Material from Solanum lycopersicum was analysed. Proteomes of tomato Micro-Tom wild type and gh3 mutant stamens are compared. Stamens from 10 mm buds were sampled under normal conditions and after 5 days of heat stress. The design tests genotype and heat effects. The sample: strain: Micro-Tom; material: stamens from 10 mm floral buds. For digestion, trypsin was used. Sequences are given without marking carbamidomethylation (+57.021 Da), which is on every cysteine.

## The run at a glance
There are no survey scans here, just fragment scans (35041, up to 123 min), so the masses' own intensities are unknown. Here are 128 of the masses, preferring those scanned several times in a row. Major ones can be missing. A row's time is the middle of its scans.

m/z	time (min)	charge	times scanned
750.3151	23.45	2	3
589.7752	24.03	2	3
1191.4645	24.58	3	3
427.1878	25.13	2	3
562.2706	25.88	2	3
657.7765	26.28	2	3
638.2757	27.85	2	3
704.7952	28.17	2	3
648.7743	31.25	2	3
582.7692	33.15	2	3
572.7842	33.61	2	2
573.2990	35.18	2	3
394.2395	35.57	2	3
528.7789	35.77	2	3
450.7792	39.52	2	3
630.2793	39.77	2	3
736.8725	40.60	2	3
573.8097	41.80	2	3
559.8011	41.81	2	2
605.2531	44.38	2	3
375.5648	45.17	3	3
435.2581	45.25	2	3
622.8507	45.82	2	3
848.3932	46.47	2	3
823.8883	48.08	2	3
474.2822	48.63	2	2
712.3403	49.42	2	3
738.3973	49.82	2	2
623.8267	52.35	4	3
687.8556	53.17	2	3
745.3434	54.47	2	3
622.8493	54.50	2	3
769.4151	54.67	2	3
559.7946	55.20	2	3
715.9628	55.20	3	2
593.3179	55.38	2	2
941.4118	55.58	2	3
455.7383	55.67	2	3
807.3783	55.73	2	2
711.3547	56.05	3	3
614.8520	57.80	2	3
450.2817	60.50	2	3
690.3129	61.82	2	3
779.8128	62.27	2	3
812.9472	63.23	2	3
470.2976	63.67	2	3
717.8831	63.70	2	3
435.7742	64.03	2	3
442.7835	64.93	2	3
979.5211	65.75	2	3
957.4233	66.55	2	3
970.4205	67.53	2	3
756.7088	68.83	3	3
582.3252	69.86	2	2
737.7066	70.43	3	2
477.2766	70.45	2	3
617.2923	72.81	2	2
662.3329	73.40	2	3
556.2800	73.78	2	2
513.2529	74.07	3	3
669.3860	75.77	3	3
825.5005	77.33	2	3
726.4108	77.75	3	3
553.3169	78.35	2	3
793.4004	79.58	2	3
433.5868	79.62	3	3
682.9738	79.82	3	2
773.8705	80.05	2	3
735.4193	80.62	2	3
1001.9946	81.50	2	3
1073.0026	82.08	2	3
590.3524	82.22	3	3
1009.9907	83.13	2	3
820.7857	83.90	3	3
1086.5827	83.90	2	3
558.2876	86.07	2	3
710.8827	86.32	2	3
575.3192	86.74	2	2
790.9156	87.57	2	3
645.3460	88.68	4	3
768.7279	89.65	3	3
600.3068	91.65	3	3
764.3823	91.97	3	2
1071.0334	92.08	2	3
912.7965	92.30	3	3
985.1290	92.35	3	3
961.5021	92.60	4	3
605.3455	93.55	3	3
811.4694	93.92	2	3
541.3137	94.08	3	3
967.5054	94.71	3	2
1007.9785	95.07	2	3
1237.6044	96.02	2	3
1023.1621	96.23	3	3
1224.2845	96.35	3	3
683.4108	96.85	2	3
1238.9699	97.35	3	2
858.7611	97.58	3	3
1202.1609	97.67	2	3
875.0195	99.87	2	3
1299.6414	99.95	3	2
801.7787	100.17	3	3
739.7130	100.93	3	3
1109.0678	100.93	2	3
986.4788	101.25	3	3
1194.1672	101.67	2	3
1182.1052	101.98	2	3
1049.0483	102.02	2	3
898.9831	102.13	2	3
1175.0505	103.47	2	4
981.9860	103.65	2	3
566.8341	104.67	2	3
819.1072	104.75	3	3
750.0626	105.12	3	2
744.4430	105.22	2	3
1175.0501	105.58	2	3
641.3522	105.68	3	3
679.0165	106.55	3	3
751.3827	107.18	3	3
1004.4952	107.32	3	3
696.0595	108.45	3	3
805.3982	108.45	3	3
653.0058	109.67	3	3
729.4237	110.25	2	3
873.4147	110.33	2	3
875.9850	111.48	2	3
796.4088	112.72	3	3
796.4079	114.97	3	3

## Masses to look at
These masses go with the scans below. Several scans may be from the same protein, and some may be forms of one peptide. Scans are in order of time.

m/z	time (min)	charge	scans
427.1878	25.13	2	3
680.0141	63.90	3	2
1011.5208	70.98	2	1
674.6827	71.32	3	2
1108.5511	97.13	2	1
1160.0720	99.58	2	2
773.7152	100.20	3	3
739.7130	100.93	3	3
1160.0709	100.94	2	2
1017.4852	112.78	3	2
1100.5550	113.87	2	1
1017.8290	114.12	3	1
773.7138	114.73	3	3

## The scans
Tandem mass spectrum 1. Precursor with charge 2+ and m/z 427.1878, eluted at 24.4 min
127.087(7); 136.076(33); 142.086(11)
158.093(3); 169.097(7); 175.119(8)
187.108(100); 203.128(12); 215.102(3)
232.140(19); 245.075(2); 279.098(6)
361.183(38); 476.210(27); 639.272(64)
Proposed peptides: {"DVYDEGR": "99%"}
Protein: Threonine dehydratase 2 biosynthetic, chloroplastic (TD2, P25306)
Matched peaks: 136.076 imm Y, 158.093 y1-NH3, 175.119 y1, 187.108 a2, 215.102 b2, 232.140 y2, 245.075 internal DE, 279.098 internal YD, 361.183 y3, 476.210 y4, 639.272 y5

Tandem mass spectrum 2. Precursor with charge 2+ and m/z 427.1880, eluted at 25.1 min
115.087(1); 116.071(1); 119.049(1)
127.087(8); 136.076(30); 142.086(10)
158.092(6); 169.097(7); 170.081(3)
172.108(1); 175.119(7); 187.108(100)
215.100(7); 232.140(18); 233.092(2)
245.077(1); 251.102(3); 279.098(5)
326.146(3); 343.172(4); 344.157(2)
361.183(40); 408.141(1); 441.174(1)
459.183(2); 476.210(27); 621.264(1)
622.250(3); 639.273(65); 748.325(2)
Same precursor as scan 1. The peaks in common include that scan's b2, y1, y2, y3, y4 and y5.
Proposed peptides: {"DVYDEGR": "99%"}
Protein: Threonine dehydratase 2 biosynthetic, chloroplastic (TD2, P25306)
Matched peaks: 136.076 imm Y, 158.092 y1-NH3, 175.119 y1, 187.108 a2, 215.100 b2, 232.140 y2, 245.077 internal DE, 251.102 internal YD-CO, 279.098 internal YD, 343.172 y3-H2O, 344.157 y3-NH3, 361.183 y3, 408.141 internal YDE, 459.183 y4-NH3, 476.210 y4, 621.264 y5-H2O, 622.250 y5-NH3, 639.273 y5

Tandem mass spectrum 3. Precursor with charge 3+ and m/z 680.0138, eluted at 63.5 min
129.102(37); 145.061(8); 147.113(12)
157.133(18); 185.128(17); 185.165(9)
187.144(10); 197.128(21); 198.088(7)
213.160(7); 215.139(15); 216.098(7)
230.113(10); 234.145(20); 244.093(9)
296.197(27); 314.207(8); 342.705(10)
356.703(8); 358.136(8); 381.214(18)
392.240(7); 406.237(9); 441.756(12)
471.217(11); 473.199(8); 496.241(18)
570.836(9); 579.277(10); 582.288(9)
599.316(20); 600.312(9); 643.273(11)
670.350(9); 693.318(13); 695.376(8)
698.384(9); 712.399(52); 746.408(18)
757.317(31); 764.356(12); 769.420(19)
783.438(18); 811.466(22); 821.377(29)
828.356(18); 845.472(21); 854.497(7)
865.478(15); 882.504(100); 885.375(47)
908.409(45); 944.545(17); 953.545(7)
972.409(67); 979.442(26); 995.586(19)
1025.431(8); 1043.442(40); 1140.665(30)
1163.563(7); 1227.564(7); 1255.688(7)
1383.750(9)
Proposed peptides: {"IKNENIVAIASGANM(ox)DFSK": "99%"}
Protein: Threonine dehydratase 2 biosynthetic, chloroplastic (TD2, P25306)
Matched peaks: 129.102 y1-H2O, 145.061 internal SG, 147.113 y1, 157.133 internal AI-CO, 185.128 internal AI, 185.165 internal IV-CO, 198.088 internal ASG-H2O, 213.160 internal IV, 216.098 internal ASG, 234.145 y2, 244.093 internal NE, 356.703 b6^2, 358.136 internal NEN, 381.214 y3, 406.237 b7^2, 441.756 b8^2, 471.217 internal NENI, 496.241 y4, 579.277 y5-CH4SO, 582.288 b5-NH3, 599.316 b5, 643.273 y5, 693.318 y6-CH4SO, 695.376 b6-NH3, 698.384 b14^2, 712.399 b6, 757.317 y6, 764.356 y7-CH4SO, 811.466 b7, 821.377 y8-CH4SO, 828.356 y7, 865.478 b8-NH3, 882.504 b8, 885.375 y8, 908.409 y9-CH4SO, 972.409 y9, 979.442 y10-CH4SO, 995.586 b9, 1025.431 y10-H2O, 1043.442 y10, 1163.563 y12-CH4SO, 1227.564 y12
Probably co-isolated: ITVITQGADPVVVAEDGKVK (3+, m/z 680.38): 215.139 b2, 314.207 b3, 746.408 y7, 845.472 y8, 944.545 y9, 1140.665 y11, 1255.688 y12, 1383.750 y14

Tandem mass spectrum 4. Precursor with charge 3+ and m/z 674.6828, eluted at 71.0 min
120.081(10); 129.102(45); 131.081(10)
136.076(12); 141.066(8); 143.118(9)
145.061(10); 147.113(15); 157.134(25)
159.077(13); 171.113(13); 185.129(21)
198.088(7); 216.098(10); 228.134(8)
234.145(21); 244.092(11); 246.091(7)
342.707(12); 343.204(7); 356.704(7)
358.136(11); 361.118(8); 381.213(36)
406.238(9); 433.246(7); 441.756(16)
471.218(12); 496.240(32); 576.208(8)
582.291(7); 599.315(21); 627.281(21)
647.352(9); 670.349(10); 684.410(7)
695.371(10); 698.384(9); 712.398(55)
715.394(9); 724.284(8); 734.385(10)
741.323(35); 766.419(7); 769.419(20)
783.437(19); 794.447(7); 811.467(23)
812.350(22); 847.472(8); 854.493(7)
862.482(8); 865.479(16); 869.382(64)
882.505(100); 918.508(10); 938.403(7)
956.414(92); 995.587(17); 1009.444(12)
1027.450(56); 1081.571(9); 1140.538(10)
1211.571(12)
Relative to scan 3, this peptide measures about 15.99 Da lighter. The peaks in common include scan 3's b8, b8^2, b9, b14^2, y1, y2, y3 and y4. Moved by the same mass: scan 3's y5 to 627.281, y6 to 741.323, y8 to 869.382, y9 to 956.414, y10 to 1027.450.
Proposed peptides: {"IKNENIVAIASGANMDFSK": "99%"}
Protein: Threonine dehydratase 2 biosynthetic, chloroplastic (TD2, P25306)
Matched peaks: 120.081 imm F, 129.102 y1-H2O, 131.081 internal AS-CO, 141.066 internal AS-H2O, 143.118 internal VA-CO, 145.061 internal SG, 147.113 y1, 157.134 internal AI-CO, 159.077 internal AS, 171.113 internal VA, 185.129 internal AI, 198.088 internal ASG-H2O, 216.098 internal ASG, 228.134 internal NI, 234.145 y2, 244.092 internal NE, 246.091 internal NM, 356.704 b6^2, 358.136 internal NEN, 361.118 internal NMD, 381.213 y3, 406.238 b7^2, 433.246 b8-NH3^2, 441.756 b8^2, 471.218 internal NENI, 496.240 y4, 582.291 b5-NH3, 599.315 b5, 627.281 y5, 695.371 b6-NH3, 698.384 b14^2, 712.398 b6, 741.323 y6, 794.447 b7-NH3, 811.467 b7, 865.479 b8-NH3, 869.382 y8, 882.505 b8, 938.403 y9-H2O, 956.414 y9, 995.587 b9, 1009.444 y10-H2O, 1027.450 y10, 1140.538 y11, 1211.571 y12

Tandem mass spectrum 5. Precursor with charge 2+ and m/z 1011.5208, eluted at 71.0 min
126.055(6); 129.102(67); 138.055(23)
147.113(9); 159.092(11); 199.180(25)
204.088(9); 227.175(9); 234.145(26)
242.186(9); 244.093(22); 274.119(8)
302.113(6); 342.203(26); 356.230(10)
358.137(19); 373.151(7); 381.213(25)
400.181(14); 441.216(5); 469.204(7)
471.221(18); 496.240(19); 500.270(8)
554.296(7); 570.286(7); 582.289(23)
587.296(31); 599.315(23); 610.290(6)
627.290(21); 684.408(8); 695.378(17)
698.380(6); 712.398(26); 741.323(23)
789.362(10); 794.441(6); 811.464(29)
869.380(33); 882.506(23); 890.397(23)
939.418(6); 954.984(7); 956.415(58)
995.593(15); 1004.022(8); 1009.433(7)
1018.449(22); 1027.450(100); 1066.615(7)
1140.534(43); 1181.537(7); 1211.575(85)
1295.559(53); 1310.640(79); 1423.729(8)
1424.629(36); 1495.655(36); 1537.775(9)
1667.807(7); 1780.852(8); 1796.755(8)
Same neutral mass as scan 4, at another charge and at about the same time. Shared peaks include that scan's y3, y4, y6, y8, y9, y10, y11 and y12.
Proposed peptides: {"IKNENIVAIASGANMDFSK": "99%"}
Protein: Threonine dehydratase 2 biosynthetic, chloroplastic (TD2, P25306)
Matched peaks: 129.102 y1-H2O, 147.113 y1, 234.145 y2, 242.186 b2, 244.093 internal NE, 356.230 b3, 358.137 internal NEN, 381.213 y3, 471.221 internal NENI, 496.240 y4, 582.289 b5-NH3, 599.315 b5, 684.408 a6, 695.378 b6-NH3, 698.380 b14^2, 712.398 b6, 741.323 y6, 794.441 b7-NH3, 811.464 b7, 869.380 y8, 882.506 b8, 954.984 y18^2, 956.415 y9, 995.593 b9, 1009.433 y10-H2O, 1027.450 y10, 1066.615 b10, 1140.534 y11, 1211.575 y12, 1310.640 y13, 1423.729 y14, 1537.775 y15, 1780.852 y17
Probably co-isolated: LIDWAEGGYQTSDSPMPR (2+, m/z 1011.97): 227.175 b2, 342.203 b3, 587.296 y5, 1495.655 y14, 1796.755 y16

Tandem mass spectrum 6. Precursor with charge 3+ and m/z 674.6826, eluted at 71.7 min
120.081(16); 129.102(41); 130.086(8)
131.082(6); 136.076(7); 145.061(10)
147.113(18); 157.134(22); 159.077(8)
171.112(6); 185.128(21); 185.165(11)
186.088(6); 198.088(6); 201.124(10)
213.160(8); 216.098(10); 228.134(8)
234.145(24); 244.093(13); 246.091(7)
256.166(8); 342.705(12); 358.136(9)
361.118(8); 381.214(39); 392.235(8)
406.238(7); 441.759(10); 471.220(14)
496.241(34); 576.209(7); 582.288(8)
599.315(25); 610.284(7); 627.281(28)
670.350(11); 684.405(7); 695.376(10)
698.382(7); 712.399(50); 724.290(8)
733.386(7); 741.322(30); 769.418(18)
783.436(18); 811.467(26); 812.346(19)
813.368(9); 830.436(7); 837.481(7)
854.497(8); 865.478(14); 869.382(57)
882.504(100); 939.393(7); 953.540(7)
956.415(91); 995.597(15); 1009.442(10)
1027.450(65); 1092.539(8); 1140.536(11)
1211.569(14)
The same precursor as scan 4. Shared peaks include that scan's y4, y5, y6, y8, y9, y10, y11 and y12.
Proposed peptides: {"IKNENIVAIASGANMDFSK": "99%"}
Protein: Threonine dehydratase 2 biosynthetic, chloroplastic (TD2, P25306)
Matched peaks: 120.081 imm F, 129.102 y1-H2O, 130.086 y1-NH3, 131.082 internal AS-CO, 145.061 internal SG, 147.113 y1, 157.134 internal AI-CO, 159.077 internal AS, 171.112 internal VA, 185.128 internal AI, 185.165 internal IV-CO, 186.088 internal AN, 198.088 internal ASG-H2O, 213.160 internal IV, 216.098 internal ASG, 228.134 internal NI, 234.145 y2, 244.093 internal NE, 246.091 internal NM, 256.166 internal AIA, 358.136 internal NEN, 361.118 internal NMD, 381.214 y3, 406.238 b7^2, 441.759 b8^2, 471.220 internal NENI, 496.241 y4, 582.288 b5-NH3, 599.315 b5, 627.281 y5, 684.405 a6, 695.376 b6-NH3, 698.382 b14^2, 712.399 b6, 724.290 y6-NH3, 741.322 y6, 811.467 b7, 865.478 b8-NH3, 869.382 y8, 882.504 b8, 939.393 y9-NH3, 956.415 y9, 995.597 b9, 1009.442 y10-H2O, 1027.450 y10, 1140.536 y11, 1211.569 y12

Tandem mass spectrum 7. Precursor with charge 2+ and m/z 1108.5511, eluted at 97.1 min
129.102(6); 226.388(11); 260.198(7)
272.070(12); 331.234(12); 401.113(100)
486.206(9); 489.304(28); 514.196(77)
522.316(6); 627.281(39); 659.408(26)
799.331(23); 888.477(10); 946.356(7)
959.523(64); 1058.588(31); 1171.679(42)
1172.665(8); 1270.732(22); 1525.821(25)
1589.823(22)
Proposed peptides: {"CQ(-nh3)ELIDGM(ox)VLVANDGISAAIK": "75%"}
Protein: Threonine dehydratase 2 biosynthetic, chloroplastic (TD2, P25306), if the peptide is right
Matched peaks: 129.102 y1-H2O, 260.198 y2, 272.070 b2, 331.234 y3, 401.113 b3, 489.304 y5, 514.196 b4, 627.281 b5, 659.408 y7, 799.331 b7, 888.477 y9, 946.356 b8, 959.523 y10, 1058.588 y11, 1171.679 y12, 1270.732 y13, 1525.821 y16-CH4SO, 1589.823 y16

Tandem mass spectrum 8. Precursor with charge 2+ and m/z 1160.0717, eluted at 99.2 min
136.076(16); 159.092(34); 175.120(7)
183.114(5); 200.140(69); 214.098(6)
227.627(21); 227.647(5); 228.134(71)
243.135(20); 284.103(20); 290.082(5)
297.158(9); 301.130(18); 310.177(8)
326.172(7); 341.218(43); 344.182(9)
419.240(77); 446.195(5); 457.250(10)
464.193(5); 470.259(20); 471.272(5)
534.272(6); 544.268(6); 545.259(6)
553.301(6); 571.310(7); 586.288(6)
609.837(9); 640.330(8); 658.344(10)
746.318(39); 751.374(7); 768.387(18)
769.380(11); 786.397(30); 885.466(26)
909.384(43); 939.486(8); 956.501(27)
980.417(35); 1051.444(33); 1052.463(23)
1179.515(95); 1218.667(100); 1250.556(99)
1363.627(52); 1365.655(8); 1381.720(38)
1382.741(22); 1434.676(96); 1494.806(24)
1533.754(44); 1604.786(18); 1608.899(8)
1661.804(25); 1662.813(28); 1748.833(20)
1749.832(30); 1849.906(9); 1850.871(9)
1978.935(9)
Proposed peptides: {"NILETSGAVAIAGAAAYCEFYK": "99%"}
Protein: Threonine dehydratase 2 biosynthetic, chloroplastic (TD2, P25306)
Matched peaks: 136.076 imm Y, 200.140 a2, 228.134 b2, 243.135 internal LE, 290.082 internal CE, 310.177 y2, 326.172 internal LET-H2O, 341.218 b3, 344.182 internal LET, 457.250 y3, 470.259 b4, 553.301 b5-H2O, 571.310 b5, 586.288 y4, 640.330 b6-H2O, 658.344 b6, 746.318 y5, 768.387 b8-H2O, 769.380 b8-NH3, 786.397 b8, 885.466 b9, 909.384 y6, 939.486 b10-NH3, 956.501 b10, 980.417 y7, 1051.444 y8, 1179.515 y10, 1250.556 y11, 1363.627 y12, 1434.676 y13, 1533.754 y14, 1604.786 y15, 1661.804 y16, 1662.813 y16 iso1, 1748.833 y17, 1749.832 y17 iso1, 1849.906 y18, 1978.935 y19

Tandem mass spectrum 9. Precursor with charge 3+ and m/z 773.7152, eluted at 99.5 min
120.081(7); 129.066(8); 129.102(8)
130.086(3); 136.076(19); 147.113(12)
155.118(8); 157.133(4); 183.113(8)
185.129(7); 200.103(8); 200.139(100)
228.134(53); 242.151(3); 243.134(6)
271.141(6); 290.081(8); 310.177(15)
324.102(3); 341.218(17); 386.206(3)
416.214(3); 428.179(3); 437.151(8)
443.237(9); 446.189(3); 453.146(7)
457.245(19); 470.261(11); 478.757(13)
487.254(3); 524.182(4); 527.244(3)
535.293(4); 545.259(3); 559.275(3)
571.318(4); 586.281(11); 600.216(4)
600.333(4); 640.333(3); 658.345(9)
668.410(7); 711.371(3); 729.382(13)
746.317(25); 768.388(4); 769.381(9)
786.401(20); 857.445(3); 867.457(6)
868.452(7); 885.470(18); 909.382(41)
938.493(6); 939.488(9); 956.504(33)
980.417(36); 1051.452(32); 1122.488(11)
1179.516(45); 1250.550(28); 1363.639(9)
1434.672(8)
Same neutral mass as scan 8, in a different charge state and at about the same time. Shared peaks include that scan's y5, y6, y7, y8, y10, y11, y12 and y13.
Proposed peptides: {"NILETSGAVAIAGAAAYCEFYK": "99%"}
Protein: Threonine dehydratase 2 biosynthetic, chloroplastic (TD2, P25306)
Matched peaks: 120.081 imm F, 129.066 internal GA, 129.102 y1-H2O, 130.086 y1-NH3, 136.076 imm Y, 147.113 y1, 157.133 internal AI-CO, 185.129 internal AI, 200.103 internal AGA, 200.139 a2, 228.134 b2, 242.151 internal AVA, 243.134 internal LE, 271.141 internal AGAA, 290.081 internal CE, 310.177 y2, 324.102 internal YC, 341.218 b3, 437.151 internal CEF, 446.189 y6-H2O^2, 453.146 internal YCE, 457.245 y3, 470.261 b4, 524.182 internal AYCE, 586.281 y4, 600.216 internal YCEF, 640.333 b6-H2O, 658.345 b6, 746.317 y5, 768.388 b8-H2O, 786.401 b8, 867.457 b9-H2O, 868.452 b9-H2O iso1, 885.470 b9, 909.382 y6, 938.493 b10-H2O, 956.504 b10, 980.417 y7, 1051.452 y8, 1122.488 y9, 1179.516 y10, 1250.550 y11, 1363.639 y12, 1434.672 y13

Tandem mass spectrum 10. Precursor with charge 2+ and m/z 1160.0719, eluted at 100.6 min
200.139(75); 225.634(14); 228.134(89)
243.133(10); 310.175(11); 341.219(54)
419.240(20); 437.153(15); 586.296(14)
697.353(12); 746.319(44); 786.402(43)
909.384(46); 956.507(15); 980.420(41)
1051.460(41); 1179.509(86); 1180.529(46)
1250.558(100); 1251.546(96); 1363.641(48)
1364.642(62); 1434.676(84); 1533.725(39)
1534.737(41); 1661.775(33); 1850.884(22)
Same precursor as scan 8. Shared peaks include scan 8's y6, y7, y8, y10, y11, y12, y13 and y14.
Proposed peptides: {"NILETSGAVAIAGAAAYCEFYK": "99%"}
Protein: Threonine dehydratase 2 biosynthetic, chloroplastic (TD2, P25306)
Matched peaks: 200.139 a2, 228.134 b2, 243.133 internal LE, 310.175 y2, 341.219 b3, 437.153 internal CEF, 586.296 y4, 697.353 b7-H2O, 746.319 y5, 786.402 b8, 909.384 y6, 956.507 b10, 980.420 y7, 1051.460 y8, 1179.509 y10, 1250.558 y11, 1363.641 y12, 1364.642 y12 iso1, 1434.676 y13, 1533.725 y14, 1534.737 y14 iso1

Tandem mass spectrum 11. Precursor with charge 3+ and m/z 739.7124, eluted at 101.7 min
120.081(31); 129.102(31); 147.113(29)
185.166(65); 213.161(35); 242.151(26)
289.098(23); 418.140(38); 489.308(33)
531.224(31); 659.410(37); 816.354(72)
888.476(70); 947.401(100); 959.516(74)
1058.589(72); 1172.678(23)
Proposed peptides: {"CQELIDGMVLVANDGISAAIK": "99%"}
Protein: Threonine dehydratase 2 biosynthetic, chloroplastic (TD2, P25306)
Matched peaks: 129.102 y1-H2O, 147.113 y1, 185.166 internal VL-CO, 213.161 internal VL, 289.098 b2, 418.140 b3, 489.308 y5, 531.224 b4, 659.410 y7, 816.354 b7, 888.476 y9, 947.401 b8, 959.516 y10, 1058.589 y11

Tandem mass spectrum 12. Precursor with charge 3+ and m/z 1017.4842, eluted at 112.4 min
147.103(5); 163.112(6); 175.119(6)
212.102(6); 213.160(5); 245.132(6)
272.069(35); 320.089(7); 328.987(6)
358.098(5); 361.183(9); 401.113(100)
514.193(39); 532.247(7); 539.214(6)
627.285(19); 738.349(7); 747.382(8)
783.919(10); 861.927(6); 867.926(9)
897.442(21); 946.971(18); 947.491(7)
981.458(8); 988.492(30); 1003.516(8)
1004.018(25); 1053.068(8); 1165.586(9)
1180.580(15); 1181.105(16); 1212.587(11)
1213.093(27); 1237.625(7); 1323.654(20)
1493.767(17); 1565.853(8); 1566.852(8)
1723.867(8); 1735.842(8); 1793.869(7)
Proposed peptides: {"CQ(-nh3)ELIDGM(ox)VLVANDGISAAIKDVYDEGR": "75%"}
Protein: Threonine dehydratase 2 biosynthetic, chloroplastic (TD2, P25306), if the peptide is right
Matched peaks: 175.119 y1, 213.160 internal VL, 272.069 b2, 320.089 internal DGM(ox), 361.183 y3, 401.113 b3, 514.193 b4, 627.285 b5, 738.349 y6, 747.382 y14^2, 861.927 y16^2, 897.442 y17^2, 946.971 y18^2, 981.458 y8, 1003.516 y19^2, 1165.586 y10, 1212.587 y23^2, 1213.093 y23^2 iso1, 1323.654 y12, 1493.767 y14, 1793.869 y17

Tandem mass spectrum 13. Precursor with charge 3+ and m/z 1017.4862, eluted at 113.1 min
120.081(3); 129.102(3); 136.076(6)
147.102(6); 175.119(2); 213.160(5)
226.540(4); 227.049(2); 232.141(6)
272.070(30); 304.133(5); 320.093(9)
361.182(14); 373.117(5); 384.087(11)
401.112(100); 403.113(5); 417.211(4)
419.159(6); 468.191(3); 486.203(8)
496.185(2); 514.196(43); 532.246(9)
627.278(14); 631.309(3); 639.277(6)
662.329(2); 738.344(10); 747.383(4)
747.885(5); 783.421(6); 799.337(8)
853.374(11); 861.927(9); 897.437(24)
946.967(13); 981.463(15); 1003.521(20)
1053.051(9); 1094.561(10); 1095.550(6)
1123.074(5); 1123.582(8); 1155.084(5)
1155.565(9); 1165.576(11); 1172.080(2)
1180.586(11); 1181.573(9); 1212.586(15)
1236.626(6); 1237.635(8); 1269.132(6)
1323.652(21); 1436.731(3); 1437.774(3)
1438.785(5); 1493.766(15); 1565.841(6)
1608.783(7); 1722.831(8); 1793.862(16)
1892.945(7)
Compared with scan 2, the neutral mass is about 2197.08 Da heavier. Recurring here: that scan's y1, y2, y3 and y5.
Proposed peptides: {"CQ(-nh3)ELIDGM(ox)VLVANDGISAAIKDVYDEGR": "75%"}
Protein: Threonine dehydratase 2 biosynthetic, chloroplastic (TD2, P25306), if the peptide is right
Matched peaks: 136.076 imm Y, 175.119 y1, 213.160 internal VL, 232.141 y2, 272.070 b2, 304.133 internal GM(ox)V, 320.093 internal DGM(ox), 361.182 y3, 373.117 a3, 384.087 b3-NH3, 401.112 b3, 419.159 internal DGM(ox)V, 486.203 a4, 496.185 b4-H2O, 514.196 b4, 627.278 b5, 639.277 y5, 662.329 y12^2, 738.344 y6, 747.383 y14^2, 747.885 y14^2 iso1, 799.337 b7, 853.374 y7, 861.927 y16^2, 897.437 y17^2, 946.967 y18^2, 981.463 y8, 1003.521 y19^2, 1053.051 y20^2, 1094.561 y9, 1123.074 y22-CH4SO^2, 1123.582 y22-CH4SO^2 iso1, 1155.084 y22^2, 1165.576 y10, 1180.586 y23-CH4SO^2, 1212.586 y23^2, 1236.626 y11, 1237.635 y11 iso1, 1269.132 y24^2, 1323.652 y12, 1436.731 y13, 1493.766 y14, 1608.783 y15, 1722.831 y16, 1793.862 y17, 1892.945 y18

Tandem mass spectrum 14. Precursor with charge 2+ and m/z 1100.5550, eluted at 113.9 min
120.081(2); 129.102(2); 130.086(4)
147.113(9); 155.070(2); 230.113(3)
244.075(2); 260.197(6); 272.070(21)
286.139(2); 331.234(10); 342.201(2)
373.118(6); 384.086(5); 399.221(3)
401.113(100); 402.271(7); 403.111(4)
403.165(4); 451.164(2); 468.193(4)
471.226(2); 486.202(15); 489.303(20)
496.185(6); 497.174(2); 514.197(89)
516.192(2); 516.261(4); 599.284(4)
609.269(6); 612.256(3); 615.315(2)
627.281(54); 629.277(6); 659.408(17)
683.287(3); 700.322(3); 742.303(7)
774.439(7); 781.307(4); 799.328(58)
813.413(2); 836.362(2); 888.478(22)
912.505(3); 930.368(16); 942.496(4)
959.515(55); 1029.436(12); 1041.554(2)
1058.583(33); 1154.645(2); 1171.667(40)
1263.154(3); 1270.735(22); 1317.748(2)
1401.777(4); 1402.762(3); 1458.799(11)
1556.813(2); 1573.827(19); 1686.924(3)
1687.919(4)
Relative to scan 11, the neutral mass is about 17.02 Da lighter. Recurring here: scan 11's y1, y5, y7, y9, y10 and y11. Shifted by that mass: scan 11's b2 to 272.070, b3 to 401.113, b4 to 514.197, b7 to 799.328, b8 to 930.368.
Proposed peptides: {"CQ(-nh3)ELIDGMVLVANDGISAAIK": "75%"}
Protein: Threonine dehydratase 2 biosynthetic, chloroplastic (TD2, P25306), if the peptide is right
Matched peaks: 129.102 y1-H2O, 130.086 y1-NH3, 147.113 y1, 230.113 internal SAA, 244.075 a2, 260.197 y2, 272.070 b2, 286.139 internal IDG, 331.234 y3, 342.201 internal LID, 373.118 a3, 384.086 b3-NH3, 399.221 internal LIDG, 401.113 b3, 402.271 y4, 403.165 internal DGMV, 486.202 a4, 489.303 y5, 496.185 b4-H2O, 497.174 b4-NH3, 514.197 b4, 599.284 a5, 609.269 b5-H2O, 627.281 b5, 659.408 y7, 742.303 b6, 774.439 y8, 799.328 b7, 888.478 y9, 930.368 b8, 942.496 y10-NH3, 959.515 y10, 1029.436 b9, 1041.554 y11-NH3, 1058.583 y11, 1154.645 y12-NH3, 1171.667 y12, 1270.735 y13, 1401.777 y14, 1458.799 y15, 1573.827 y16

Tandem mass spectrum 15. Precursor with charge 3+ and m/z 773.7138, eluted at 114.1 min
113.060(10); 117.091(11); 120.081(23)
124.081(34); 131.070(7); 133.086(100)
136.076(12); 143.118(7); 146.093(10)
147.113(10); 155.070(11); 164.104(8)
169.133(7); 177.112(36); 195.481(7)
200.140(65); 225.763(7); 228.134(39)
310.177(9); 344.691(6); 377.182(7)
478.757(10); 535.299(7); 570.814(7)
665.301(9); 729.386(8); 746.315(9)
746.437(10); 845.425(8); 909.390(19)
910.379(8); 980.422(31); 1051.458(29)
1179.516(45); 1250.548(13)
Same precursor as scan 9, but 15 min later. Recurring here: that scan's y1, y2, y5, y6, y7, y8, y10 and y11.
Proposed peptides: {"NILETSGAVAIAGAAAYCEFYK": "90%"}
Protein: Threonine dehydratase 2 biosynthetic, chloroplastic (TD2, P25306)
Matched peaks: 120.081 imm F, 136.076 imm Y, 147.113 y1, 200.140 a2, 228.134 b2, 310.177 y2, 377.182 internal AAAY, 746.315 y5, 909.390 y6, 980.422 y7, 1051.458 y8, 1179.516 y10, 1250.548 y11

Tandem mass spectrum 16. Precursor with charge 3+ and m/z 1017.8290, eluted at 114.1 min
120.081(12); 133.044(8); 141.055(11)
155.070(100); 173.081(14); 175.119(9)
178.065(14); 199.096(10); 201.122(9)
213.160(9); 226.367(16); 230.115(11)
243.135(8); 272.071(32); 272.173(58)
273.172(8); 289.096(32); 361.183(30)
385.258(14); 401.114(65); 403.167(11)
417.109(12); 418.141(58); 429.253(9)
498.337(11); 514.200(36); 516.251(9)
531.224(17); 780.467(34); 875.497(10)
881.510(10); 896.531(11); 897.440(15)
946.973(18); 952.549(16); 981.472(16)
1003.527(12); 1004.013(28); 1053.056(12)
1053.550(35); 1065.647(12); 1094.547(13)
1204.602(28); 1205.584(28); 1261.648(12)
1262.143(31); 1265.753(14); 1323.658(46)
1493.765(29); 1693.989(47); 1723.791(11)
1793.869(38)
Compared with scan 11, the neutral mass is about 834.35 Da heavier. Recurring here: scan 11's b2, b3 and b4. Shifted by that mass: scan 11's y1 to 981.472 (y8 here), y5 to 1323.658 (y12 here), y7 to 1493.765 (y14 here), y10 to 1793.869 (y17 here).
Proposed peptides: {"CQELIDGMVLVANDGISAAIKDVYDEGR": "99%"}
Protein: Threonine dehydratase 2 biosynthetic, chloroplastic (TD2, P25306)
Matched peaks: 133.044 a1, 175.119 y1, 201.122 internal IS, 213.160 internal VL, 230.115 internal SAA, 243.135 internal EL, 272.071 b2-NH3, 289.096 b2, 361.183 y3, 401.114 b3-NH3, 403.167 internal DGMV, 418.141 b3, 514.200 b4-NH3, 531.224 b4, 897.440 y17^2, 946.973 y18^2, 981.472 y8, 1003.527 y19^2, 1053.056 y20^2, 1094.547 y9, 1204.602 y23^2, 1323.658 y12, 1493.765 y14, 1793.869 y17

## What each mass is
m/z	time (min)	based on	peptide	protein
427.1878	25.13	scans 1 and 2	DVYDEGR	TD2
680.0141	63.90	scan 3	IKNENIVAIASGANM(ox)DFSK	TD2
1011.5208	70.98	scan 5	IKNENIVAIASGANMDFSK	TD2
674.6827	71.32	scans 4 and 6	IKNENIVAIASGANMDFSK	TD2
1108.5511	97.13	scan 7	CQ(-nh3)ELIDGM(ox)VLVANDGISAAIK (uncertain)	TD2, if the peptide is right
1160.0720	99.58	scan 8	NILETSGAVAIAGAAAYCEFYK	TD2
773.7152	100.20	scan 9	NILETSGAVAIAGAAAYCEFYK	TD2
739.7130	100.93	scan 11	CQELIDGMVLVANDGISAAIK	TD2
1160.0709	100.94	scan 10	NILETSGAVAIAGAAAYCEFYK	TD2
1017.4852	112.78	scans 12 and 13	CQ(-nh3)ELIDGM(ox)VLVANDGISAAIKDVYDEGR (uncertain)	TD2, if the peptide is right
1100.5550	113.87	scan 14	CQ(-nh3)ELIDGMVLVANDGISAAIK (uncertain)	TD2, if the peptide is right
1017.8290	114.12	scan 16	CQELIDGMVLVANDGISAAIKDVYDEGR	TD2
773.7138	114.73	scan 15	NILETSGAVAIAGAAAYCEFYK	TD2

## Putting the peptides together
- Scans 1, 2, 3, 4, 5, 6, 8, 9, 10, 11, 15 and 16: 5 peptides of Threonine dehydratase 2 biosynthetic, chloroplastic (TD2, P25306). These scans cover residues 336-404 of its 595 residues. Scans 7, 12, 13 and 14 may belong here too.